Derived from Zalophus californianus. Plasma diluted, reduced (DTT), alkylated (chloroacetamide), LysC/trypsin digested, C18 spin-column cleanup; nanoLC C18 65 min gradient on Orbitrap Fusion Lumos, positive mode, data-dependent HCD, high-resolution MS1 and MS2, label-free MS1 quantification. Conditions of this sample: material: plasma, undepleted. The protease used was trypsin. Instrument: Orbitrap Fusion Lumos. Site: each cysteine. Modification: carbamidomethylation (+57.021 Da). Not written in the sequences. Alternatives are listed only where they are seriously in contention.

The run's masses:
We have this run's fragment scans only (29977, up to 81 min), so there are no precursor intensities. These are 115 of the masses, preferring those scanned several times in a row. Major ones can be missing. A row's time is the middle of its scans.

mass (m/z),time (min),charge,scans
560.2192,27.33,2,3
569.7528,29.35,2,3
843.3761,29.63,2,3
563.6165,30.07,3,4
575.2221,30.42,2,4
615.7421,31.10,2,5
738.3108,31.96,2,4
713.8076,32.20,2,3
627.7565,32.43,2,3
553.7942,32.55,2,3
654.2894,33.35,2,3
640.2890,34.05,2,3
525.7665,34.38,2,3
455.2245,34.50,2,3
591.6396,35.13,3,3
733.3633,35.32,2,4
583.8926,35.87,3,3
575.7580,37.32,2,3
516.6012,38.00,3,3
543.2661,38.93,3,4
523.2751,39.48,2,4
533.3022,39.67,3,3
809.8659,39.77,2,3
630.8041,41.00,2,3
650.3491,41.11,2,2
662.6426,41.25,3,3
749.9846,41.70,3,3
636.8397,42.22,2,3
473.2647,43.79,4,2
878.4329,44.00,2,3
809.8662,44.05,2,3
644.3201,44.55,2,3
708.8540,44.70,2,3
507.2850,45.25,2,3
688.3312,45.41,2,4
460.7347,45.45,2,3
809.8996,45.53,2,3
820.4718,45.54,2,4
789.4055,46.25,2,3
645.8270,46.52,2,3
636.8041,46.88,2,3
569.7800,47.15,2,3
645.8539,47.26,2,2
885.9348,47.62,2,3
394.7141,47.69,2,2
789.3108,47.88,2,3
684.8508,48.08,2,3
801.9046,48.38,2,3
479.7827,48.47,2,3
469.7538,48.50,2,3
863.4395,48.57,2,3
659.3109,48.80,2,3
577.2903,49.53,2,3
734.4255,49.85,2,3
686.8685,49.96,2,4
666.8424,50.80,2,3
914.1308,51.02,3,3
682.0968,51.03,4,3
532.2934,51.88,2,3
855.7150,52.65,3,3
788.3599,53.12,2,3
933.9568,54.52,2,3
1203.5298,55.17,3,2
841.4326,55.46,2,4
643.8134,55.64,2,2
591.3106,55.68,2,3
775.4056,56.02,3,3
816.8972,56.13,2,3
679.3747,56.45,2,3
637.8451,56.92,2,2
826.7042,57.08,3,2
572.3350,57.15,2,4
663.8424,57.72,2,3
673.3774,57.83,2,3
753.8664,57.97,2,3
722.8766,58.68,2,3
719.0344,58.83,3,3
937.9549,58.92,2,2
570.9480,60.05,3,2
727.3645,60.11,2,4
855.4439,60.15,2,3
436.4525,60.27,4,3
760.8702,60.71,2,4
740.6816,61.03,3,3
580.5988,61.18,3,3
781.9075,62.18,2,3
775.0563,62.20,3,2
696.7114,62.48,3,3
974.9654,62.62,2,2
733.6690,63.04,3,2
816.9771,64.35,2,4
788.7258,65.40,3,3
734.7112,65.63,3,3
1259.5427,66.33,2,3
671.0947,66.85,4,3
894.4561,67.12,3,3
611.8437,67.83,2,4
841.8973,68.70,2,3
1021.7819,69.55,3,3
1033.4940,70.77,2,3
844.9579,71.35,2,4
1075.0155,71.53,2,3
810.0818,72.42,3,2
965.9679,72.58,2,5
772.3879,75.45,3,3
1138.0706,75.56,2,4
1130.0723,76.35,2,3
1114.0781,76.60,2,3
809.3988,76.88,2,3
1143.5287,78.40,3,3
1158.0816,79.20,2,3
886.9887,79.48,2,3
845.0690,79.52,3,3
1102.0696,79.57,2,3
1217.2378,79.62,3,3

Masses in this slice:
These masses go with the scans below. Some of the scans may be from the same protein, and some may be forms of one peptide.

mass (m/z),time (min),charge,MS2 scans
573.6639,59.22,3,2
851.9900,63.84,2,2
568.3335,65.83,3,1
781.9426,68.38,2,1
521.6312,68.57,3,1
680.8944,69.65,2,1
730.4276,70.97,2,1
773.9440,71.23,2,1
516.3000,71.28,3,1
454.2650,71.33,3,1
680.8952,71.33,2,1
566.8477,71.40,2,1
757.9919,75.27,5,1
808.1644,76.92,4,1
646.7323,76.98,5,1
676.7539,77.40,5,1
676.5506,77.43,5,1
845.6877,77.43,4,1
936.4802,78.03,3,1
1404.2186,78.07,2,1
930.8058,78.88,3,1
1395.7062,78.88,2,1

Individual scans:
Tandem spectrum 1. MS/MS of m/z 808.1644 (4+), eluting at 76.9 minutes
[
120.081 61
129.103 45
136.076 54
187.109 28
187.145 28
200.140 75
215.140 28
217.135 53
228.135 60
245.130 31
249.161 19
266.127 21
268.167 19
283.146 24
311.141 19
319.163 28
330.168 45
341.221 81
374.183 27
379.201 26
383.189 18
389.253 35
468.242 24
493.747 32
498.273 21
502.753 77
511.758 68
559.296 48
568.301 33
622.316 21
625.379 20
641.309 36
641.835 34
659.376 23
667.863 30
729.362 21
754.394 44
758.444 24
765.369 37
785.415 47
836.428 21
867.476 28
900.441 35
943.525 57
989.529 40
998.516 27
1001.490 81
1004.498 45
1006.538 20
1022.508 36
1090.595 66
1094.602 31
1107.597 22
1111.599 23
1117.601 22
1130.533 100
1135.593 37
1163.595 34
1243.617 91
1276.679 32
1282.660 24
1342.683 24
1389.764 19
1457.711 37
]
Fragment matches: 389.253 -> y3, 625.379 -> y5, 785.415 -> y6, 900.441 -> y7, 1001.490 -> y8, 1130.533 -> y9, 1243.617 -> y10, 622.316 -> y10++, 1342.683 -> y11, 1457.711 -> y12, 729.362 -> y12++, 836.428 -> y14++, 765.369 -> b6, 383.189 -> b6++, 468.242 -> b8++, 1022.508 -> b9, 511.758 -> b9++, 1135.593 -> b10, 568.301 -> b10++, 379.201 -> b10+++, 1282.660 -> b11, 641.835 -> b11++, 374.183 -> b6-H2O++, 1004.498 -> b9-H2O, 502.753 -> b9-H2O++, 559.296 -> b10-H2O++, 1107.597 -> a10, 187.145 -> int. LT-CO, 200.140 -> int. QV-CO, 215.140 -> int. LT, 228.135 -> int. QV, 283.146 -> int. FY-CO, 311.141 -> int. FY, 330.168 -> int. TLD, 120.081 -> imm(F), 136.076 -> imm(Y)
Plausible peptides: {"EHRQVDLGSLFYLTLDVLETDCHVLTR": "very high, 99%"}

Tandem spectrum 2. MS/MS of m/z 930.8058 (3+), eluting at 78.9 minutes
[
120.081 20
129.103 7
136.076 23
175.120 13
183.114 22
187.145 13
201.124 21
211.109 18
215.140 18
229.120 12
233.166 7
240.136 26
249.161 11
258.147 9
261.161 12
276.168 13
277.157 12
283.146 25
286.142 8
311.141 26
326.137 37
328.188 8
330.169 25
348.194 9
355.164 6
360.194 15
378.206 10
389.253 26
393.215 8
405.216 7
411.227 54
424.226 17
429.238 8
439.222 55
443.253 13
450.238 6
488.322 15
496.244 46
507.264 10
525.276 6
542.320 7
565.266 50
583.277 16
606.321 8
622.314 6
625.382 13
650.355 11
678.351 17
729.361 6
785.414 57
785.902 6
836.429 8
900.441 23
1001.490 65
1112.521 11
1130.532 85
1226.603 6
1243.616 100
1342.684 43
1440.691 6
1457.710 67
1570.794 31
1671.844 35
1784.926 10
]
Relative to scan 1, the neutral mass is about 439.23 Da lighter. Recurring here: that scan's y8, y9, y10, y10++, y11, y12, y12++ and y14++. Shifted by that mass: scan 1's b6 to 326.137 (b3 here), b9 to 583.277 (b6 here).
Fragment matches: 175.120 -> y1, 276.168 -> y2, 389.253 -> y3, 488.322 -> y4, 625.382 -> y5, 785.414 -> y6, 393.215 -> y6++, 900.441 -> y7, 1001.490 -> y8, 1130.532 -> y9, 1243.616 -> y10, 622.314 -> y10++, 1342.684 -> y11, 1457.710 -> y12, 729.361 -> y12++, 1570.794 -> y13, 785.902 -> y13++, 1671.844 -> y14, 836.429 -> y14++, 1784.926 -> y15, 211.109 -> b2, 326.137 -> b3, 439.222 -> b4, 496.244 -> b5, 583.277 -> b6, 1112.521 -> y9-H2O, 1440.691 -> y12-NH3, 565.266 -> b6-H2O, 678.351 -> b7-H2O, 183.114 -> a2, 411.227 -> a4, 187.145 -> int. LT-CO, 201.124 -> int. SL, 215.140 -> int. LT, 229.120 -> int. DL, 233.166 -> int. LF-CO, 240.136 -> int. LGS-H2O, 249.161 -> int. YL-CO, 258.147 -> int. LGS, 261.161 -> int. LF, 277.157 -> int. YL, 283.146 -> int. FY-CO, 286.142 -> int. DLG, 311.141 -> int. FY, 328.188 -> int. VDL, 330.169 -> int. TLD, 348.194 -> int. SLF, 360.194 -> int. YLT-H2O, 378.206 -> int. YLT, 405.216 -> int. GSLF, 424.226 -> int. LFY, 429.238 -> int. TLDV, 443.253 -> int. LTLD, 525.276 -> int. FYLT, 120.081 -> imm(F), 136.076 -> imm(Y)
Plausible peptides: {"(pyro)-QVDLGSLFYLTLDVLETDCHVLTR": "very high, 99%"}

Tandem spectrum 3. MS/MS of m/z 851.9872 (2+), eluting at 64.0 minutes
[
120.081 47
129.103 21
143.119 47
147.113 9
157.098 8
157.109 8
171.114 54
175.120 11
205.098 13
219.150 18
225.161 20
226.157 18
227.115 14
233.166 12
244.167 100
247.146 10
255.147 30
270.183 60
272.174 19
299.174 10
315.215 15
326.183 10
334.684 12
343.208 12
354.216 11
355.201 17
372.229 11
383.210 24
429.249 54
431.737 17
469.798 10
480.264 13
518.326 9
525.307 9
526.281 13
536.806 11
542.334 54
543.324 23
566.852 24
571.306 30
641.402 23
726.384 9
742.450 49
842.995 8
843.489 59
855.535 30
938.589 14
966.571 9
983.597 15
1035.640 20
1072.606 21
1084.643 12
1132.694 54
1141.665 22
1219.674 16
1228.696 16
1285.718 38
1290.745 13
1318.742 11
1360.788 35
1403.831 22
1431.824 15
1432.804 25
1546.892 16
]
Fragment matches: 175.120 -> y1, 272.174 -> y2, 938.589 -> y8, 469.798 -> y8++, 1035.640 -> y9, 518.326 -> y9++, 1132.694 -> y10, 566.852 -> y10++, 1360.788 -> y12, 1546.892 -> y14, 343.208 -> b3, 571.306 -> b5, 383.210 -> b7++, 431.737 -> b8++, 480.264 -> b9++, 1072.606 -> b10, 536.806 -> b10++, 1219.674 -> b11, 1318.742 -> b12, 1431.824 -> b13, 157.109 -> y1-H2O, 255.147 -> y2-NH3, 227.115 -> b2-NH3, 326.183 -> b3-NH3, 315.215 -> a3, 1290.745 -> a12, 1403.831 -> a13, 842.995 -> prec-H2O++, 843.489 -> prec-NH3++, 120.081 -> imm(F)
Plausible peptides: {"RSVPMPPPPLFVLPR": "high, 90%"}

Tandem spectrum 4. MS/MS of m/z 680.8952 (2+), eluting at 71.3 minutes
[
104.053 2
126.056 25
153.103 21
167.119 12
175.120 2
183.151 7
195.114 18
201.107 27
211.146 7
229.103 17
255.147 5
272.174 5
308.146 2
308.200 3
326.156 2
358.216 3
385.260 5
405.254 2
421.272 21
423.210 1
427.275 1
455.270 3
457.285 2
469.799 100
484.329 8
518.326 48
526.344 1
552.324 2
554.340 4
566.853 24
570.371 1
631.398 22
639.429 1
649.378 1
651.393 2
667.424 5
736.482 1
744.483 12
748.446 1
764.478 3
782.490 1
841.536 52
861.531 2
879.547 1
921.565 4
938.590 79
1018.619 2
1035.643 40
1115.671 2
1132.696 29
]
Compared with scan 3, this peptide measures about 342.18 Da lighter. Shared peaks include scan 3's y1, y2, y8, y8++, y9, y9++, y10 and y10++.
Fragment matches: 175.120 -> y1, 272.174 -> y2, 385.260 -> y3, 484.329 -> y4, 631.398 -> y5, 744.483 -> y6, 841.536 -> y7, 421.272 -> y7++, 938.590 -> y8, 469.799 -> y8++, 1035.643 -> y9, 518.326 -> y9++, 1132.696 -> y10, 566.853 -> y10++, 229.103 -> b2, 326.156 -> b3, 423.210 -> b4, 255.147 -> y2-NH3, 921.565 -> y8-NH3, 1018.619 -> y9-NH3, 1115.671 -> y10-NH3, 308.146 -> b3-H2O, 201.107 -> a2, 167.119 -> int. PP-CO, 183.151 -> int. PL-CO, 195.114 -> int. PP, 211.146 -> int. PL, 308.200 -> int. PPL, 358.216 -> int. PLF, 405.254 -> int. PPPL, 455.270 -> int. PPLF, 457.285 -> int. PLFV, 552.324 -> int. PPPLF, 554.340 -> int. PPLFV, 570.371 -> int. PLFVL, 649.378 -> int. PPPPLF, 651.393 -> int. PPPLFV, 667.424 -> int. PPLFVL, 104.053 -> imm(M)
Plausible peptides: {"PMPPPPLFVLPR": "very high, 99%"}

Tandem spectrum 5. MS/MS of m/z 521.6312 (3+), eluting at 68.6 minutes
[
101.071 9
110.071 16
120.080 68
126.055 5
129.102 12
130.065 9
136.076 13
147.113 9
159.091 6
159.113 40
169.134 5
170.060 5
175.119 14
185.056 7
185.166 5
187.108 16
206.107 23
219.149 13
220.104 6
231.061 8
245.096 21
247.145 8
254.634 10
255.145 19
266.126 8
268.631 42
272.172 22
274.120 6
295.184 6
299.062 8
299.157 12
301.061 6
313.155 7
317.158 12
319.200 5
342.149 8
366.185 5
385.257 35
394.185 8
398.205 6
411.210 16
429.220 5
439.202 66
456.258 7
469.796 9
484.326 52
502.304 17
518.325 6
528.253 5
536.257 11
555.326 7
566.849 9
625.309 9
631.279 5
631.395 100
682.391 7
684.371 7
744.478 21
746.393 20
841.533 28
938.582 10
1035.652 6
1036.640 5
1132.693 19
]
Relative to scan 3, this peptide measures about 140.09 Da lighter. Recurring here: that scan's y1, y2, y8, y8++, y9, y9++, y10 and y10++.
Fragment matches: 175.119 -> y1, 272.172 -> y2, 385.257 -> y3, 484.326 -> y4, 631.395 -> y5, 744.478 -> y6, 841.533 -> y7, 938.582 -> y8, 469.796 -> y8++, 1035.652 -> y9, 518.325 -> y9++, 1132.693 -> y10, 566.849 -> y10++, 187.108 -> b2, 528.253 -> b5, 625.309 -> b6, 255.145 -> y2-NH3, 159.113 -> a2, 219.149 -> int. FV-CO, 245.096 -> int. PM(ox), 247.145 -> int. FV, 342.149 -> int. PM(ox)P, 439.202 -> int. PM(ox)PP, 502.304 -> int. PPPPL, 536.257 -> int. PM(ox)PPP, 120.080 -> imm(F)
Plausible peptides: {"SVPM(ox)PPPPLFVLPR": "very high, 98%"}

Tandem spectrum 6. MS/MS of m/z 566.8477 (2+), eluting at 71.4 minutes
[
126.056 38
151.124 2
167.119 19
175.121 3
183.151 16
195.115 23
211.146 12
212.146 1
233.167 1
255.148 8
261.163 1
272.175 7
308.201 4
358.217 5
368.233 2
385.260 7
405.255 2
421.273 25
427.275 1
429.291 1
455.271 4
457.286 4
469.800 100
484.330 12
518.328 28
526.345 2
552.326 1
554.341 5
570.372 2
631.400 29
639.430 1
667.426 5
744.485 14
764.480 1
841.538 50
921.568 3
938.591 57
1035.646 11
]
Relative to scan 4, the neutral mass is about 228.10 Da lighter. Shared peaks include that scan's y5, y6, y7, y7++, y8, y8++, y9 and y9++. Shifted by that mass: that scan's b4 to 195.115 (b2 here).
Fragment matches: 175.121 -> y1, 272.175 -> y2, 385.260 -> y3, 484.330 -> y4, 631.400 -> y5, 744.485 -> y6, 841.538 -> y7, 421.273 -> y7++, 938.591 -> y8, 469.800 -> y8++, 1035.646 -> y9, 518.328 -> y9++, 195.115 -> b2, 255.148 -> y2-NH3, 368.233 -> y3-NH3, 921.568 -> y8-NH3, 167.119 -> a2, 183.151 -> int. PL-CO, 211.146 -> int. PL, 233.167 -> int. LF-CO, 261.163 -> int. LF, 308.201 -> int. PPL, 358.217 -> int. PLF, 405.255 -> int. PPPL, 455.271 -> int. PPLF, 457.286 -> int. PLFV, 552.326 -> int. PPPLF, 554.341 -> int. PPLFV, 570.372 -> int. PLFVL, 667.426 -> int. PPLFVL
Plausible peptides: {"PPPPLFVLPR": "very high, 99%"}

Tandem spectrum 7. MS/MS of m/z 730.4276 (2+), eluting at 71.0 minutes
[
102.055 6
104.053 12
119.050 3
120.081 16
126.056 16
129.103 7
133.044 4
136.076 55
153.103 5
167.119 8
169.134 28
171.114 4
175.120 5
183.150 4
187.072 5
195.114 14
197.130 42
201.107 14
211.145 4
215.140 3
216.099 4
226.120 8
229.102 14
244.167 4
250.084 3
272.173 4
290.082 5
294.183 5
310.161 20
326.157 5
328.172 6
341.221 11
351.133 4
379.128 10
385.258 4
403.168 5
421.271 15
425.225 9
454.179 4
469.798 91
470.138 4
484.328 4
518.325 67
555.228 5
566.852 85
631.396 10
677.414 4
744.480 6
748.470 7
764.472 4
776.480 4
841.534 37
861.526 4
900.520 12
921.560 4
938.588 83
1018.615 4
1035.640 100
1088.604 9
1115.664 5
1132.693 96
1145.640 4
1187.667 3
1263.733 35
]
Relative to scan 4, the neutral mass is about 99.06 Da heavier. The peaks in common include scan 4's y7, y7++, y8, y8++, y9, y9++, y10 and y10++. Shifted by that mass: scan 4's b2 to 328.172 (b3 here), b3 to 425.225 (b4 here).
Fragment matches: 175.120 -> y1, 272.173 -> y2, 385.258 -> y3, 484.328 -> y4, 631.396 -> y5, 744.480 -> y6, 841.534 -> y7, 421.271 -> y7++, 938.588 -> y8, 469.798 -> y8++, 1035.640 -> y9, 518.325 -> y9++, 1132.693 -> y10, 566.852 -> y10++, 1263.733 -> y11, 197.130 -> b2, 328.172 -> b3, 425.225 -> b4, 921.560 -> y8-NH3, 1018.615 -> y9-NH3, 1115.664 -> y10-NH3, 310.161 -> b3-H2O, 169.134 -> a2, 167.119 -> int. PP-CO, 183.150 -> int. PL-CO, 195.114 -> int. PP, 201.107 -> int. PM-CO, 211.145 -> int. PL, 229.102 -> int. PM, 326.157 -> int. PMP, 104.053 -> imm(M), 120.081 -> imm(F)
Plausible peptides: {"VPMPPPPLFVLPR": "very high, 99%"}

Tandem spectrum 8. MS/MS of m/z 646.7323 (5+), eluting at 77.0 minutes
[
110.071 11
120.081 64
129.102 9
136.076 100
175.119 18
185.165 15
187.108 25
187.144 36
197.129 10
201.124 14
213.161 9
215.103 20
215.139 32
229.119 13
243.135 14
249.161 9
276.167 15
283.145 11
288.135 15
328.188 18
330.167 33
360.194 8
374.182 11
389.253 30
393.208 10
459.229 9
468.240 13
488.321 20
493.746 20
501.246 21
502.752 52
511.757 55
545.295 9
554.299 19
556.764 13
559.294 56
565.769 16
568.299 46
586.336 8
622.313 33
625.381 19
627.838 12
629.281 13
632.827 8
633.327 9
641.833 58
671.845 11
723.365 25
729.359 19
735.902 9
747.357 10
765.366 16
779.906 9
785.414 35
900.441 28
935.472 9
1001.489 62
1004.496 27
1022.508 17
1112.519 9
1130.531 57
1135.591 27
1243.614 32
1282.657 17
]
The same neutral mass as scan 1, in a different charge state and at about the same time. Recurring here: that scan's y5, y6, y7, y8, y9, y10, y10++ and y12++.
Fragment matches: 175.119 -> y1, 276.167 -> y2, 389.253 -> y3, 488.321 -> y4, 625.381 -> y5, 785.414 -> y6, 393.208 -> y6++, 900.441 -> y7, 1001.489 -> y8, 501.246 -> y8++, 1130.531 -> y9, 565.769 -> y9++, 1243.614 -> y10, 622.313 -> y10++, 671.845 -> y11++, 729.359 -> y12++, 765.366 -> b6, 935.472 -> b8, 468.240 -> b8++, 1022.508 -> b9, 511.757 -> b9++, 1135.591 -> b10, 568.299 -> b10++, 1282.657 -> b11, 641.833 -> b11++, 723.365 -> b12++, 779.906 -> b13++, 1112.519 -> y9-H2O, 556.764 -> y9-H2O++, 747.357 -> b6-H2O, 374.182 -> b6-H2O++, 1004.496 -> b9-H2O, 502.752 -> b9-H2O++, 559.294 -> b10-H2O++, 632.827 -> b11-H2O++, 185.165 -> int. VL-CO, 187.108 -> int. VD-CO, 187.144 -> int. LT-CO, 197.129 -> int. LT-H2O, 201.124 -> int. SL, 213.161 -> int. VL, 215.103 -> int. VD, 215.139 -> int. LT, 229.119 -> int. DL, 243.135 -> int. LE, 328.188 -> int. VDL, 330.167 -> int. TLD, 110.071 -> imm(H), 120.081 -> imm(F), 136.076 -> imm(Y), 633.327 -> b11-H2O++ isotope
Plausible peptides: {"EHRQVDLGSLFYLTLDVLETDCHVLTR": "very high, 99%"}

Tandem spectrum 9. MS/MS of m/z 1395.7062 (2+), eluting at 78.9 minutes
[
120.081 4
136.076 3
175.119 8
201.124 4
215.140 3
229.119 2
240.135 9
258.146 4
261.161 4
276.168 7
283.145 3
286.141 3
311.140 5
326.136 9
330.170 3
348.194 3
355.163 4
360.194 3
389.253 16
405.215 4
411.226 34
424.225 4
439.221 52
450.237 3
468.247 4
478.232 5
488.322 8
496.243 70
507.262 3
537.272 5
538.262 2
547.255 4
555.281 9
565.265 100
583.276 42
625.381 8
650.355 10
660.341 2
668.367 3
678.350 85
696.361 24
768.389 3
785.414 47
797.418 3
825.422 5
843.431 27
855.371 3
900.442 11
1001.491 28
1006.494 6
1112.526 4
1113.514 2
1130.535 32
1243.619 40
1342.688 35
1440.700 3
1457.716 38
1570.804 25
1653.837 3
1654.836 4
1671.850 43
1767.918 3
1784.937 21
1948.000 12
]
The same neutral mass as scan 2, in a different charge state and at about the same time. Recurring here: that scan's y8, y9, y10, y11, y12, y13, y14 and y15.
Fragment matches: 175.119 -> y1, 276.168 -> y2, 389.253 -> y3, 488.322 -> y4, 625.381 -> y5, 785.414 -> y6, 900.442 -> y7, 1001.491 -> y8, 1130.535 -> y9, 1243.619 -> y10, 1342.688 -> y11, 1457.716 -> y12, 1570.804 -> y13, 1671.850 -> y14, 1784.937 -> y15, 1948.000 -> y16, 326.136 -> b3, 439.221 -> b4, 496.243 -> b5, 583.276 -> b6, 696.361 -> b7, 843.431 -> b8, 1006.494 -> b9, 768.389 -> y6-NH3, 1112.526 -> y9-H2O, 1113.514 -> y9-NH3, 1440.700 -> y12-NH3, 1653.837 -> y14-H2O, 1654.836 -> y14-NH3, 1767.918 -> y15-NH3, 478.232 -> b5-H2O, 565.265 -> b6-H2O, 678.350 -> b7-H2O, 825.422 -> b8-H2O, 411.226 -> a4, 468.247 -> a5, 555.281 -> a6, 668.367 -> a7, 201.124 -> int. SL, 215.140 -> int. LT, 229.119 -> int. DL, 240.135 -> int. LGS-H2O, 258.146 -> int. LGS, 261.161 -> int. LF, 283.145 -> int. FY-CO, 286.141 -> int. DLG, 311.140 -> int. FY, 330.170 -> int. TLD, 348.194 -> int. SLF, 405.215 -> int. GSLF, 424.225 -> int. LFY, 120.081 -> imm(F), 136.076 -> imm(Y)
Plausible peptides: {"(pyro)-QVDLGSLFYLTLDVLETDCHVLTR": "very high, 99%"}

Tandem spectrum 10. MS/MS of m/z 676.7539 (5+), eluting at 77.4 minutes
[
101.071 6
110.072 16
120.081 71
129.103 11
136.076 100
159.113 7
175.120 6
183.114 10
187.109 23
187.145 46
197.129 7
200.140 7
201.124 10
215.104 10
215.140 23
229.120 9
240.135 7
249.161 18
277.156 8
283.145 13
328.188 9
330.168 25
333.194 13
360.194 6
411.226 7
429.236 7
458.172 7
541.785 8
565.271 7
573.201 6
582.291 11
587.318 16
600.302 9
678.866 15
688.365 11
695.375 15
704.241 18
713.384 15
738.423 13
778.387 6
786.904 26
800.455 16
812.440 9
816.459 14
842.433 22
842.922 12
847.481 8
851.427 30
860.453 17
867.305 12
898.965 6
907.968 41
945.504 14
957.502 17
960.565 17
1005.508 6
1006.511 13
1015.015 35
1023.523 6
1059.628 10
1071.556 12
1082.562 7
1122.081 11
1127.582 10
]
Fragment matches: 333.194 -> y2, 847.481 -> y6, 960.565 -> y7, 1059.628 -> y8, 678.866 -> y10++, 786.904 -> y12++, 851.427 -> y13++, 907.968 -> y14++, 957.502 -> y15++, 1015.015 -> y16++, 1071.556 -> y17++, 1122.081 -> y18++, 600.302 -> b6, 713.384 -> b7, 860.453 -> b8, 1023.523 -> b9, 129.103 -> y1-H2O, 778.387 -> y12-NH3++, 898.965 -> y14-H2O++, 1006.511 -> y16-NH3++, 582.291 -> b6-H2O, 695.375 -> b7-H2O, 1005.508 -> b9-H2O, 101.071 -> a1, 200.140 -> a2, 183.114 -> int. SL-H2O, 187.109 -> int. VD-CO, 187.145 -> int. LT-CO, 197.129 -> int. LT-H2O, 201.124 -> int. SL, 215.104 -> int. VD, 215.140 -> int. LT, 229.120 -> int. DL, 249.161 -> int. YL-CO, 277.156 -> int. YL, 328.188 -> int. VDL, 330.168 -> int. TLD, 429.236 -> int. TLDV, 110.072 -> imm(H), 120.081 -> imm(F), 136.076 -> imm(Y)
Plausible peptides: {"QVDLGSLFYLTLDVLETDCHVLTRKEWK at M+1": "very high, 99%"}

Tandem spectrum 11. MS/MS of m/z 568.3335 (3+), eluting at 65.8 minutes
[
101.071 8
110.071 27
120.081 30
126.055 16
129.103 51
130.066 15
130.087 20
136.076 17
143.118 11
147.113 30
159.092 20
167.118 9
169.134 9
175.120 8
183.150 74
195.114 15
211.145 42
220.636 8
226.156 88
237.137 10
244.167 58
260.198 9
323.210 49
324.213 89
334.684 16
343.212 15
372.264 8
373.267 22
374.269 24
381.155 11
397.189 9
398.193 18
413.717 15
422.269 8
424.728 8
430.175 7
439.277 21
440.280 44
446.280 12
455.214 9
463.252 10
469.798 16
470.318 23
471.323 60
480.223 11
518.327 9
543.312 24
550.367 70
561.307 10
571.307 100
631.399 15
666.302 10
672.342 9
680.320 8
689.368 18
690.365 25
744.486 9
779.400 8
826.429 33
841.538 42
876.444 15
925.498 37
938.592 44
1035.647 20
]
The same neutral mass as scan 3, in a different charge state, but 2 min later. Recurring here: that scan's b3, b5, y1, y8, y8++, y9 and y9++.
Fragment matches: 175.120 -> y1, 631.399 -> y5, 744.486 -> y6, 841.538 -> y7, 938.592 -> y8, 469.798 -> y8++, 1035.647 -> y9, 518.327 -> y9++, 343.212 -> b3, 220.636 -> b4++, 571.307 -> b5, 334.684 -> b6++, 543.312 -> a5, 120.081 -> imm(F)
Plausible peptides: {"RSVPMPPPPLFVLPR": "very high, 99%"}

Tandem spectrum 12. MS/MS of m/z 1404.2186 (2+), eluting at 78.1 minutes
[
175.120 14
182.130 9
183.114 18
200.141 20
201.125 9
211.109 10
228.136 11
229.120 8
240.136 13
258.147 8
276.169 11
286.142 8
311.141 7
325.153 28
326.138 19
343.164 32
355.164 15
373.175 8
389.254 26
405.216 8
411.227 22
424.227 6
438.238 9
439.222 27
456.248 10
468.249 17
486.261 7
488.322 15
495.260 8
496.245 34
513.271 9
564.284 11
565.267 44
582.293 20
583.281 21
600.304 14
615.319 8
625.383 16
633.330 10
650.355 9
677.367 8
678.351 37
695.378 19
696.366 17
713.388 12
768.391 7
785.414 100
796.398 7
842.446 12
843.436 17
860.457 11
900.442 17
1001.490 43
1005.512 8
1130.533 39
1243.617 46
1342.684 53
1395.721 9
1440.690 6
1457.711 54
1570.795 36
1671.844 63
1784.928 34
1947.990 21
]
Compared with scan 9, the neutral mass is about 17.02 Da heavier. The peaks in common include scan 9's y9, y10, y11, y12, y13, y14, y15 and y16. Shifted by that mass: that scan's b3 to 343.164, b4 to 456.248, b5 to 513.271, b6 to 600.304, b7 to 713.388.
Fragment matches: 175.120 -> y1, 276.169 -> y2, 389.254 -> y3, 488.322 -> y4, 625.383 -> y5, 785.414 -> y6, 900.442 -> y7, 1001.490 -> y8, 1130.533 -> y9, 1243.617 -> y10, 1342.684 -> y11, 1457.711 -> y12, 1570.795 -> y13, 1671.844 -> y14, 1784.928 -> y15, 1947.990 -> y16, 228.136 -> b2, 343.164 -> b3, 456.248 -> b4, 513.271 -> b5, 600.304 -> b6, 713.388 -> b7, 860.457 -> b8, 768.391 -> y6-NH3, 1440.690 -> y12-NH3, 211.109 -> b2-NH3, 325.153 -> b3-H2O, 326.138 -> b3-NH3, 438.238 -> b4-H2O, 439.222 -> b4-NH3, 495.260 -> b5-H2O, 496.245 -> b5-NH3, 582.293 -> b6-H2O, 583.281 -> b6-NH3, 695.378 -> b7-H2O, 696.366 -> b7-NH3, 842.446 -> b8-H2O, 843.436 -> b8-NH3, 1005.512 -> b9-H2O, 200.141 -> a2, 1395.721 -> prec-NH3++, 183.114 -> int. SL-H2O, 201.125 -> int. SL, 229.120 -> int. DL, 240.136 -> int. LGS-H2O, 258.147 -> int. LGS, 286.142 -> int. DLG, 311.141 -> int. FY, 373.175 -> int. DLGS, 405.216 -> int. GSLF, 424.227 -> int. LFY
Plausible peptides: {"QVDLGSLFYLTLDVLETDCHVLTR": "very high, 99%"}

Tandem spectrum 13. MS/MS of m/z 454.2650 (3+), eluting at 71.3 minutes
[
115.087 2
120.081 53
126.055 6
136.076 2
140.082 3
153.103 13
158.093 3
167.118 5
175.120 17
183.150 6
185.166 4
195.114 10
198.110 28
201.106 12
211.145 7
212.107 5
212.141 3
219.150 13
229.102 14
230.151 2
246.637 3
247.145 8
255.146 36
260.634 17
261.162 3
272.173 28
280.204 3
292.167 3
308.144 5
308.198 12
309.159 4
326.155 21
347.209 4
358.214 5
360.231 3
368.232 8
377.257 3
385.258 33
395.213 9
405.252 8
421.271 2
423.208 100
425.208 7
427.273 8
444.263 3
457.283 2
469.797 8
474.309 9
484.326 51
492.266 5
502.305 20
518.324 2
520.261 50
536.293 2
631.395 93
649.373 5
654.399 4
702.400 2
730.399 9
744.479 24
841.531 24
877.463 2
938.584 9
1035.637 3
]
The same neutral mass as scan 4, at another charge and at about the same time. Recurring here: scan 4's y5, y6, y7, y7++, y8, y8++, y9 and y9++.
Fragment matches: 175.120 -> y1, 272.173 -> y2, 385.258 -> y3, 484.326 -> y4, 631.395 -> y5, 744.479 -> y6, 841.531 -> y7, 421.271 -> y7++, 938.584 -> y8, 469.797 -> y8++, 1035.637 -> y9, 518.324 -> y9++, 229.102 -> b2, 326.155 -> b3, 423.208 -> b4, 520.261 -> b5, 730.399 -> b7, 877.463 -> b8, 158.093 -> y1-NH3, 255.146 -> y2-NH3, 368.232 -> y3-NH3, 308.144 -> b3-H2O, 201.106 -> a2, 395.213 -> a4, 492.266 -> a5, 702.400 -> a7, 167.118 -> int. PP-CO, 183.150 -> int. PL-CO, 195.114 -> int. PP, 211.145 -> int. PL, 219.150 -> int. FV-CO, 247.145 -> int. FV, 261.162 -> int. LF, 292.167 -> int. PPP, 308.198 -> int. PPL, 358.214 -> int. PLF, 360.231 -> int. LFV, 405.252 -> int. PPPL, 457.283 -> int. PLFV, 502.305 -> int. PPPPL, 649.373 -> int. PPPPLF, 120.081 -> imm(F)
Plausible peptides: {"PMPPPPLFVLPR": "very high, 99%"}

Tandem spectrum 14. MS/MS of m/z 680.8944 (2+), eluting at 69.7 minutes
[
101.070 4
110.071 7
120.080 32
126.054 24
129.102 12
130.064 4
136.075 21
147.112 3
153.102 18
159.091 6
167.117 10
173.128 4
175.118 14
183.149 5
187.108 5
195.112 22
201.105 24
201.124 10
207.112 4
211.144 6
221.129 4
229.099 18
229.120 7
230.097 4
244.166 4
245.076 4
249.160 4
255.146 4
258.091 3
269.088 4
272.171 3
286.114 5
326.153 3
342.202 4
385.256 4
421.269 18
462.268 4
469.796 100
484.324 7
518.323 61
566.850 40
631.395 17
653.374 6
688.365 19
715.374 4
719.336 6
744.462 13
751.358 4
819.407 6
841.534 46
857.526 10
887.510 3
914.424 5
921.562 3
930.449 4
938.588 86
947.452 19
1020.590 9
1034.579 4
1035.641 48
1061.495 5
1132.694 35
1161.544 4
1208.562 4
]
The same neutral mass as scan 13, at another charge, but 2 min earlier. Shared peaks include that scan's y4, y5, y7, y7++, y8, y8++, y9 and y9++.
Fragment matches: 175.118 -> y1, 272.171 -> y2, 385.256 -> y3, 484.324 -> y4, 631.395 -> y5, 841.534 -> y7, 421.269 -> y7++, 938.588 -> y8, 469.796 -> y8++, 1035.641 -> y9, 518.323 -> y9++, 1132.694 -> y10, 566.850 -> y10++, 229.099 -> b2, 326.153 -> b3, 255.146 -> y2-NH3, 921.562 -> y8-NH3, 201.105 -> a2, 167.117 -> int. PP-CO, 183.149 -> int. PL-CO, 195.112 -> int. PP, 211.144 -> int. PL, 120.080 -> imm(F)
Plausible peptides: {"PMPPPPLFVLPR": "very high, 99%"}

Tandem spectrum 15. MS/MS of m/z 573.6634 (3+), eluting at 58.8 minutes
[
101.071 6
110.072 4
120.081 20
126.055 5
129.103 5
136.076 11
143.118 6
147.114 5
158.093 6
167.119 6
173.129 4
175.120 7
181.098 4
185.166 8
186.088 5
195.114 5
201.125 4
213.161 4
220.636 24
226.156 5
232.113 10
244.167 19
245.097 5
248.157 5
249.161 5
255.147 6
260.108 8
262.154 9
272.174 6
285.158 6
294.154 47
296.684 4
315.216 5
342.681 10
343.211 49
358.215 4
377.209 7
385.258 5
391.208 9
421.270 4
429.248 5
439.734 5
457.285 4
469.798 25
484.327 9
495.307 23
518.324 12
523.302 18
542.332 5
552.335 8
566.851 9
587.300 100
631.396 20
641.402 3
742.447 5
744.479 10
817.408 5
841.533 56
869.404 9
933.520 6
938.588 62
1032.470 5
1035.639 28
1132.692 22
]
Against scan 11, the neutral mass is about 15.99 Da heavier. The peaks in common include that scan's y1, y5, y6, y7, y8, y8++, y9 and y9++. Moved by the same mass, divided by the ion's charge: scan 11's b5 to 587.300, b6++ to 342.681.
Fragment matches: 175.120 -> y1, 272.174 -> y2, 385.258 -> y3, 484.327 -> y4, 631.396 -> y5, 744.479 -> y6, 841.533 -> y7, 421.270 -> y7++, 938.588 -> y8, 469.798 -> y8++, 1035.639 -> y9, 518.324 -> y9++, 1132.692 -> y10, 566.851 -> y10++, 343.211 -> b3, 220.636 -> b4++, 587.300 -> b5, 294.154 -> b5++, 342.681 -> b6++, 391.208 -> b7++, 439.734 -> b8++, 158.093 -> y1-NH3, 255.147 -> y2-NH3, 523.302 -> b5-CH4SO, 315.216 -> a3, 552.335 -> prec-CH4SO+++, 167.119 -> int. PP-CO, 185.166 -> int. VL-CO, 195.114 -> int. PP, 213.161 -> int. VL, 245.097 -> int. PM(ox), 358.215 -> int. PLF, 457.285 -> int. PLFV, 120.081 -> imm(F)
Plausible peptides: {"RSVPM(ox)PPPPLFVLPR": "very high, 99%"}

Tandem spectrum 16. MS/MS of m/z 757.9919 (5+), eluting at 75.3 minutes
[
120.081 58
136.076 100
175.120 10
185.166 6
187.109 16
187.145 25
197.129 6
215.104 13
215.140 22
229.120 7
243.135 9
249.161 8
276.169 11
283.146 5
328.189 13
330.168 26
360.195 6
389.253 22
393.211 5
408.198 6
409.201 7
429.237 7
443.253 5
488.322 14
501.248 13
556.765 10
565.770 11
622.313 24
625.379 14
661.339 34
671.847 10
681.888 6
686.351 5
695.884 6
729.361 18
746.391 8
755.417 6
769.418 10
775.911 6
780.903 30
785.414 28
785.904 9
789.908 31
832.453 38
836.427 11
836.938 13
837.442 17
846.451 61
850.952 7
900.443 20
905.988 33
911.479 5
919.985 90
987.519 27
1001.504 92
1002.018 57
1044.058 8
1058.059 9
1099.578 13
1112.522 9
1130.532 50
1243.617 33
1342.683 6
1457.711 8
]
Compared with scan 1, this peptide measures about 556.29 Da heavier. Recurring here: that scan's y7, y9, y10, y10++, y11, y12, y12++ and y14++. Moved by the same mass, divided by the ion's charge: scan 1's b6++ to 661.339 (b11++ here), b8++ to 746.391 (b13++ here), b9++ to 789.908 (b14++ here), b10++ to 846.451 (b15++ here), b11++ to 919.985 (b16++ here).
Fragment matches: 175.120 -> y1, 276.169 -> y2, 389.253 -> y3, 488.322 -> y4, 625.379 -> y5, 785.414 -> y6, 393.211 -> y6++, 900.443 -> y7, 501.248 -> y8++, 1130.532 -> y9, 565.770 -> y9++, 1243.617 -> y10, 622.313 -> y10++, 1342.683 -> y11, 671.847 -> y11++, 1457.711 -> y12, 729.361 -> y12++, 785.904 -> y13++, 836.427 -> y14++, 187.109 -> b2, 686.351 -> b6, 661.339 -> b11++, 746.391 -> b13++, 789.908 -> b14++, 846.451 -> b15++, 919.985 -> b16++, 1058.059 -> b18++, 1112.522 -> y9-H2O, 556.765 -> y9-H2O++, 780.903 -> b14-H2O++, 837.442 -> b15-H2O++, 911.479 -> b16-NH3++, 1099.578 -> b19-H2O++, 187.145 -> int. LT-CO, 197.129 -> int. LT-H2O, 215.104 -> int. DV, 215.140 -> int. LT, 229.120 -> int. DL, 243.135 -> int. LE, 328.189 -> int. VDL, 330.168 -> int. TLD, 429.237 -> int. TLDV, 443.253 -> int. LTLD, 120.081 -> imm(F), 136.076 -> imm(Y)
Plausible peptides: {"VSDVREHRQVDLGSLFYLTLDVLETDCHVLTR": "very high, 99%"}

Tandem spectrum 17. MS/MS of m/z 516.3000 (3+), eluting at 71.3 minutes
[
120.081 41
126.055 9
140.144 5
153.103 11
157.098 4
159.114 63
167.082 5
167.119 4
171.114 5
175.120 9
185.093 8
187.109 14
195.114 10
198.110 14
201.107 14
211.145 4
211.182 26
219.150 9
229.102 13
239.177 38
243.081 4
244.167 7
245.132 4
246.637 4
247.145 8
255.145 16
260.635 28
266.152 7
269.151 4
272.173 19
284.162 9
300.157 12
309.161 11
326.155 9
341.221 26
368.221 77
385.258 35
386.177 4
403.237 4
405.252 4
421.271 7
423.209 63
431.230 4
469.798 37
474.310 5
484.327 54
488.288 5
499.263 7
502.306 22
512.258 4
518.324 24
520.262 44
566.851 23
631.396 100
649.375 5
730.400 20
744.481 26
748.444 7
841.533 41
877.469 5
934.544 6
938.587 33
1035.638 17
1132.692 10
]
Against scan 5, this peptide measures about 15.99 Da lighter. The peaks in common include scan 5's y6, y7, y8, y8++, y9, y9++, y10 and y10++. Shifted by that mass: scan 5's b5 to 512.258.
Fragment matches: 175.120 -> y1, 272.173 -> y2, 385.258 -> y3, 484.327 -> y4, 631.396 -> y5, 744.481 -> y6, 841.533 -> y7, 421.271 -> y7++, 938.587 -> y8, 469.798 -> y8++, 1035.638 -> y9, 518.324 -> y9++, 1132.692 -> y10, 566.851 -> y10++, 187.109 -> b2, 284.162 -> b3, 512.258 -> b5, 255.145 -> y2-NH3, 266.152 -> b3-H2O, 159.114 -> a2, 167.119 -> int. PP-CO, 195.114 -> int. PP, 201.107 -> int. PM-CO, 211.145 -> int. PL, 219.150 -> int. FV-CO, 229.102 -> int. PM, 247.145 -> int. FV, 326.155 -> int. PMP, 405.252 -> int. PPPL, 423.209 -> int. PMPP, 502.306 -> int. PPPPL, 520.262 -> int. PMPPP, 649.375 -> int. PPPPLF, 120.081 -> imm(F)
Plausible peptides: {"SVPMPPPPLFVLPR": "very high, 99%"}

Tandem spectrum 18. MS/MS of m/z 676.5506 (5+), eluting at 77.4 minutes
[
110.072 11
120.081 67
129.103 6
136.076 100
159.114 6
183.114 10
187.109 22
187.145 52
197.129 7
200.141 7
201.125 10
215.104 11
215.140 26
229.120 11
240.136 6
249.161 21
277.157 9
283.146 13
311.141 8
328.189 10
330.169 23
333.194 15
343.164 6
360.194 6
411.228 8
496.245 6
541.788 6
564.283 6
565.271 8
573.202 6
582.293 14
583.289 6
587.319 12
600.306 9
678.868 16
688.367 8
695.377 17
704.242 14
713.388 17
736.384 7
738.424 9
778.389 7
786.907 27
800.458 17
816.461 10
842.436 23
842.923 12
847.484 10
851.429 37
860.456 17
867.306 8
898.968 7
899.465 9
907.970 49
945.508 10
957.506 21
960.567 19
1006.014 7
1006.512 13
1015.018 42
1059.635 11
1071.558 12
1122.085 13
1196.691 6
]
Against scan 12, the neutral mass is about 571.29 Da heavier. Shared peaks include that scan's b3, b6, b7 and b8. Shifted by that mass: scan 12's y3 to 960.567 (y7 here), y4 to 1059.635 (y8 here), y5 to 1196.691 (y9 here).
Fragment matches: 333.194 -> y2, 847.484 -> y6, 960.567 -> y7, 1059.635 -> y8, 1196.691 -> y9, 678.868 -> y10++, 736.384 -> y11++, 786.907 -> y12++, 851.429 -> y13++, 907.970 -> y14++, 957.506 -> y15++, 1015.018 -> y16++, 1071.558 -> y17++, 1122.085 -> y18++, 343.164 -> b3, 600.306 -> b6, 713.388 -> b7, 860.456 -> b8, 129.103 -> y1-H2O, 778.389 -> y12-NH3++, 898.968 -> y14-H2O++, 899.465 -> y14-NH3++, 1006.014 -> y16-H2O++, 1006.512 -> y16-NH3++, 496.245 -> b5-NH3, 582.293 -> b6-H2O, 695.377 -> b7-H2O, 200.141 -> a2, 183.114 -> int. SL-H2O, 187.109 -> int. VD-CO, 187.145 -> int. LT-CO, 197.129 -> int. LT-H2O, 201.125 -> int. SL, 215.104 -> int. VD, 215.140 -> int. LT, 229.120 -> int. DL, 249.161 -> int. YL-CO, 277.157 -> int. YL, 283.146 -> int. FY-CO, 311.141 -> int. FY, 328.189 -> int. VDL, 330.169 -> int. TLD, 110.072 -> imm(H), 120.081 -> imm(F), 136.076 -> imm(Y)
Plausible peptides: {"QVDLGSLFYLTLDVLETDCHVLTRKEWK": "very high, 99%"}

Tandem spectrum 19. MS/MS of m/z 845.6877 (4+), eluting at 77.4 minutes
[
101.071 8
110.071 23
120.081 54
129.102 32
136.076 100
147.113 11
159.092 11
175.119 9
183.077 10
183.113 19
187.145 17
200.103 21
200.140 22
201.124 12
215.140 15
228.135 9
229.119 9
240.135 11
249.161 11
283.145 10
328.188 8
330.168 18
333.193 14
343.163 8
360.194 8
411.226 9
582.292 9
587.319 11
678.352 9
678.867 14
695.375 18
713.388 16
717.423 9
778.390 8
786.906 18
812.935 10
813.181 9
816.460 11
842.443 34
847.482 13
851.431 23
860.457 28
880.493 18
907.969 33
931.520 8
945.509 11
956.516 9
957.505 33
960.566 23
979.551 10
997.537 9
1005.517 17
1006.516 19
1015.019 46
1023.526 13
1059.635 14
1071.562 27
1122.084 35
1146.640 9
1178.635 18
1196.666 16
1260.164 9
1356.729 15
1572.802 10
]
Fragment matches: 147.113 -> y1, 333.193 -> y2, 847.482 -> y6, 960.566 -> y7, 1059.635 -> y8, 1356.729 -> y10, 678.867 -> y10++, 1572.802 -> y12, 786.906 -> y12++, 851.431 -> y13++, 907.969 -> y14++, 957.505 -> y15++, 1015.019 -> y16++, 1071.562 -> y17++, 1122.084 -> y18++, 1178.635 -> y19++, 1260.164 -> y20++, 228.135 -> b2, 343.163 -> b3, 713.388 -> b7, 860.457 -> b8, 1023.526 -> b9, 129.102 -> y1-H2O, 778.390 -> y12-NH3++, 582.292 -> b6-H2O, 695.375 -> b7-H2O, 842.443 -> b8-H2O, 1005.517 -> b9-H2O, 101.071 -> a1, 200.140 -> a2, 183.113 -> int. SL-H2O, 187.145 -> int. LT-CO, 201.124 -> int. SL, 215.140 -> int. LT, 229.119 -> int. DL, 328.188 -> int. VDL, 330.168 -> int. TLD, 110.071 -> imm(H), 120.081 -> imm(F), 136.076 -> imm(Y), 159.092 -> imm(W), 1006.516 -> b9-H2O isotope
Plausible peptides: {"QVDLGSLFYLTLDVLETDCHVLTRKEWK at M+1": "very high, 99%"}

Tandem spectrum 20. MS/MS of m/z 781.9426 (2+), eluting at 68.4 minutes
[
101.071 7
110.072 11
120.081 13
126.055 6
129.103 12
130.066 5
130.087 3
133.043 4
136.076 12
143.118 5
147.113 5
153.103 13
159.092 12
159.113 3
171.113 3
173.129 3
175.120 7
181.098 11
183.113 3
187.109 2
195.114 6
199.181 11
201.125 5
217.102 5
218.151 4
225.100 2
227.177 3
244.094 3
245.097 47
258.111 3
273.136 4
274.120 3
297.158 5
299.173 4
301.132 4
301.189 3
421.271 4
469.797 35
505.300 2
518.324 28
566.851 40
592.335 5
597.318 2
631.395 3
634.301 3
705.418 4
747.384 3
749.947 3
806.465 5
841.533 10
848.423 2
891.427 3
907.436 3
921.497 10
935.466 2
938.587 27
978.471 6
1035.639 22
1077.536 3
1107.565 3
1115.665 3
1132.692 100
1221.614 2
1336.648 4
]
The same neutral mass as scan 5, in a different charge state and at about the same time. Shared peaks include scan 5's y5, y7, y8, y8++, y9, y9++, y10 and y10++.
Fragment matches: 175.120 -> y1, 631.395 -> y5, 841.533 -> y7, 421.271 -> y7++, 938.587 -> y8, 469.797 -> y8++, 1035.639 -> y9, 518.324 -> y9++, 1132.692 -> y10, 566.851 -> y10++, 187.109 -> b2, 1115.665 -> y10-NH3, 159.113 -> a2, 749.947 -> prec-CH4SO++, 195.114 -> int. PP, 217.102 -> int. PM(ox)-CO, 245.097 -> int. PM(ox), 120.081 -> imm(F)
Plausible peptides: {"SVPM(ox)PPPPLFVLPR": "very high, 98%"}
Another precursor seems to contribute: LLDNWDTLSSTVAK/2 at m/z 781.91, with 147.113 -> y1, 218.151 -> y2, 227.177 -> b2, 505.300 -> y5, 592.335 -> y6, 705.418 -> y7, 806.465 -> y8, 921.497 -> y9, 1221.614 -> y11, 1336.648 -> y12

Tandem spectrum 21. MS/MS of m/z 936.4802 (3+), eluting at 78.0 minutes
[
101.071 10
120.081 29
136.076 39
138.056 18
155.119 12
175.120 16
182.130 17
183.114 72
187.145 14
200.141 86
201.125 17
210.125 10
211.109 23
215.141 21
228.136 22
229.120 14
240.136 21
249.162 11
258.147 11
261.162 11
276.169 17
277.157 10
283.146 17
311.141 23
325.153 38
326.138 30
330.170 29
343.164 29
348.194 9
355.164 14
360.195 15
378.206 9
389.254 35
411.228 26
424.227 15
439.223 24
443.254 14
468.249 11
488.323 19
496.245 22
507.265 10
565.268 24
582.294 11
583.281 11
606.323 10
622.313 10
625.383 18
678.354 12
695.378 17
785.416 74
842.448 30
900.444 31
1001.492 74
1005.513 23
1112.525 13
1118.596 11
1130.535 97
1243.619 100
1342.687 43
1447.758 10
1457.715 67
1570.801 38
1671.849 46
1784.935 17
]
Same neutral mass as scan 12, in a different charge state and at about the same time. Recurring here: scan 12's y8, y9, y10, y11, y12, y13, y14 and y15.
Fragment matches: 175.120 -> y1, 276.169 -> y2, 389.254 -> y3, 488.323 -> y4, 625.383 -> y5, 785.416 -> y6, 900.444 -> y7, 1001.492 -> y8, 1130.535 -> y9, 1243.619 -> y10, 622.313 -> y10++, 1342.687 -> y11, 1457.715 -> y12, 1570.801 -> y13, 1671.849 -> y14, 1784.935 -> y15, 228.136 -> b2, 343.164 -> b3, 1112.525 -> y9-H2O, 210.125 -> b2-H2O, 211.109 -> b2-NH3, 325.153 -> b3-H2O, 326.138 -> b3-NH3, 439.223 -> b4-NH3, 496.245 -> b5-NH3, 582.294 -> b6-H2O, 583.281 -> b6-NH3, 695.378 -> b7-H2O, 842.448 -> b8-H2O, 1005.513 -> b9-H2O, 1118.596 -> b10-H2O, 1447.758 -> b13-H2O, 101.071 -> a1, 200.141 -> a2, 183.114 -> int. SL-H2O, 187.145 -> int. LT-CO, 201.125 -> int. SL, 215.141 -> int. LT, 229.120 -> int. DL, 240.136 -> int. LGS-H2O, 249.162 -> int. YL-CO, 258.147 -> int. LGS, 261.162 -> int. LF, 277.157 -> int. YL, 283.146 -> int. FY-CO, 311.141 -> int. FY, 330.170 -> int. TLD, 348.194 -> int. SLF, 360.195 -> int. YLT-H2O, 378.206 -> int. YLT, 424.227 -> int. LFY, 443.254 -> int. LTLD, 120.081 -> imm(F), 136.076 -> imm(Y)
Plausible peptides: {"QVDLGSLFYLTLDVLETDCHVLTR": "very high, 99%"}

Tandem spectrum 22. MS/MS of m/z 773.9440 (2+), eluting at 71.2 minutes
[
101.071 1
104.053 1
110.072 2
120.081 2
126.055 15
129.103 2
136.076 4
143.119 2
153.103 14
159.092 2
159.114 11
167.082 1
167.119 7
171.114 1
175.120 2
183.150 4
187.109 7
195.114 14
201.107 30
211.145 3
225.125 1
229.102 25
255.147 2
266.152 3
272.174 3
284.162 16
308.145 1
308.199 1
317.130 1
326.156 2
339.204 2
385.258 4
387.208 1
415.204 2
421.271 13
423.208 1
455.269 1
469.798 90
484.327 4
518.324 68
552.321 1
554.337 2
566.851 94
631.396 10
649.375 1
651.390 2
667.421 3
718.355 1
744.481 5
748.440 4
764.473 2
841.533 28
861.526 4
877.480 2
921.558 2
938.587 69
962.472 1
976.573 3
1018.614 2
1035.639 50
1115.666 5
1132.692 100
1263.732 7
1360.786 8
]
The same neutral mass as scan 17, in a different charge state and at about the same time. Shared peaks include scan 17's y7, y7++, y8, y8++, y9, y9++, y10 and y10++.
Fragment matches: 175.120 -> y1, 272.174 -> y2, 385.258 -> y3, 484.327 -> y4, 631.396 -> y5, 744.481 -> y6, 841.533 -> y7, 421.271 -> y7++, 938.587 -> y8, 469.798 -> y8++, 1035.639 -> y9, 518.324 -> y9++, 1132.692 -> y10, 566.851 -> y10++, 1263.732 -> y11, 1360.786 -> y12, 187.109 -> b2, 284.162 -> b3, 415.204 -> b4, 255.147 -> y2-NH3, 921.558 -> y8-NH3, 1018.614 -> y9-NH3, 1115.666 -> y10-NH3, 266.152 -> b3-H2O, 159.114 -> a2, 387.208 -> a4, 167.119 -> int. PP-CO, 183.150 -> int. PL-CO, 195.114 -> int. PP, 201.107 -> int. PM-CO, 211.145 -> int. PL, 229.102 -> int. PM, 308.199 -> int. PPL, 326.156 -> int. PMP, 423.208 -> int. PMPP, 455.269 -> int. PPLF, 552.321 -> int. PPPLF, 554.337 -> int. PPLFV, 649.375 -> int. PPPPLF, 651.390 -> int. PPPLFV, 667.421 -> int. PPLFVL, 104.053 -> imm(M), 120.081 -> imm(F)
Plausible peptides: {"SVPMPPPPLFVLPR": "very high, 99%"}

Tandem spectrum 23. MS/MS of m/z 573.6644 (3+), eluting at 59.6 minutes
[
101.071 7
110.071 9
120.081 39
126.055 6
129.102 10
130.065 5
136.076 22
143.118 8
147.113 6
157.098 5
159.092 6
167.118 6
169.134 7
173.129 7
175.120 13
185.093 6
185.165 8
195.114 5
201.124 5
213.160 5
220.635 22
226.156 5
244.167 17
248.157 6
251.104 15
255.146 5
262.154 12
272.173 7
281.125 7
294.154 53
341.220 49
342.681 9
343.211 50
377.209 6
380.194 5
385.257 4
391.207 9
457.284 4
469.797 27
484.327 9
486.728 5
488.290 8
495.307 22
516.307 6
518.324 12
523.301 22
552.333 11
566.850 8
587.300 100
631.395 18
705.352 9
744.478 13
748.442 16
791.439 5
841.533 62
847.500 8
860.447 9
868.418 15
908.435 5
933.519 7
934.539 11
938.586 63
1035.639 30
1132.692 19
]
The same precursor as scan 15. Shared peaks include that scan's y6, y7, y8, y8++, y9, y9++, y10 and y10++.
Fragment matches: 175.120 -> y1, 272.173 -> y2, 385.257 -> y3, 484.327 -> y4, 631.395 -> y5, 744.478 -> y6, 841.533 -> y7, 938.586 -> y8, 469.797 -> y8++, 1035.639 -> y9, 518.324 -> y9++, 1132.692 -> y10, 566.850 -> y10++, 343.211 -> b3, 220.635 -> b4++, 587.300 -> b5, 294.154 -> b5++, 342.681 -> b6++, 391.207 -> b7++, 255.146 -> y2-NH3, 523.301 -> b5-CH4SO, 860.447 -> b8-H2O, 552.333 -> prec-CH4SO+++, 167.118 -> int. PP-CO, 185.165 -> int. VL-CO, 195.114 -> int. PP, 213.160 -> int. VL, 457.284 -> int. PLFV, 120.081 -> imm(F)
Plausible peptides: {"RSVPM(ox)PPPPLFVLPR": "very high, 99%"}

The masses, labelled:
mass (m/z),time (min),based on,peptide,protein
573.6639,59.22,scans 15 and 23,RSVPM(ox)PPPPLFVLPR,FETUB
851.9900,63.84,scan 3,RSVPMPPPPLFVLPR,FETUB
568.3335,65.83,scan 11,RSVPMPPPPLFVLPR,FETUB
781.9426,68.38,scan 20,SVPM(ox)PPPPLFVLPR,FETUB
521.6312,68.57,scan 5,SVPM(ox)PPPPLFVLPR,FETUB
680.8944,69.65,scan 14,PMPPPPLFVLPR,FETUB
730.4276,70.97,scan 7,VPMPPPPLFVLPR,FETUB
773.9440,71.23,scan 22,SVPMPPPPLFVLPR,FETUB
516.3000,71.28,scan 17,SVPMPPPPLFVLPR,FETUB
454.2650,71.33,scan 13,PMPPPPLFVLPR,FETUB
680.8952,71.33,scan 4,PMPPPPLFVLPR,FETUB
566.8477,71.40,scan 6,PPPPLFVLPR,FETUB
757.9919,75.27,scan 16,VSDVREHRQVDLGSLFYLTLDVLETDCHVLTR,FETUB
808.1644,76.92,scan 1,EHRQVDLGSLFYLTLDVLETDCHVLTR,FETUB
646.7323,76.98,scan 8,EHRQVDLGSLFYLTLDVLETDCHVLTR,FETUB
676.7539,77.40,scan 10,QVDLGSLFYLTLDVLETDCHVLTRKEWK at M+1,FETUB
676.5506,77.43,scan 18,QVDLGSLFYLTLDVLETDCHVLTRKEWK,FETUB
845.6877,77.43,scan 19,QVDLGSLFYLTLDVLETDCHVLTRKEWK at M+1,FETUB
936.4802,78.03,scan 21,QVDLGSLFYLTLDVLETDCHVLTR,FETUB
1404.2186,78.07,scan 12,QVDLGSLFYLTLDVLETDCHVLTR,FETUB
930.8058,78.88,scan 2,(pyro)-QVDLGSLFYLTLDVLETDCHVLTR,FETUB
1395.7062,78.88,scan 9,(pyro)-QVDLGSLFYLTLDVLETDCHVLTR,FETUB

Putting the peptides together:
- Scans 1, 2, 3, 4, 5, 6, 7, 8, 9, 10, 11, 12, 13, 14, 15, 16, 17, 18, 19, 20, 21, 22 and 23: 9 peptides of Fetuin-B (FETUB, A0A6J2CI66). These scans cover residues 19-33 and 66-101 of its 384 residues.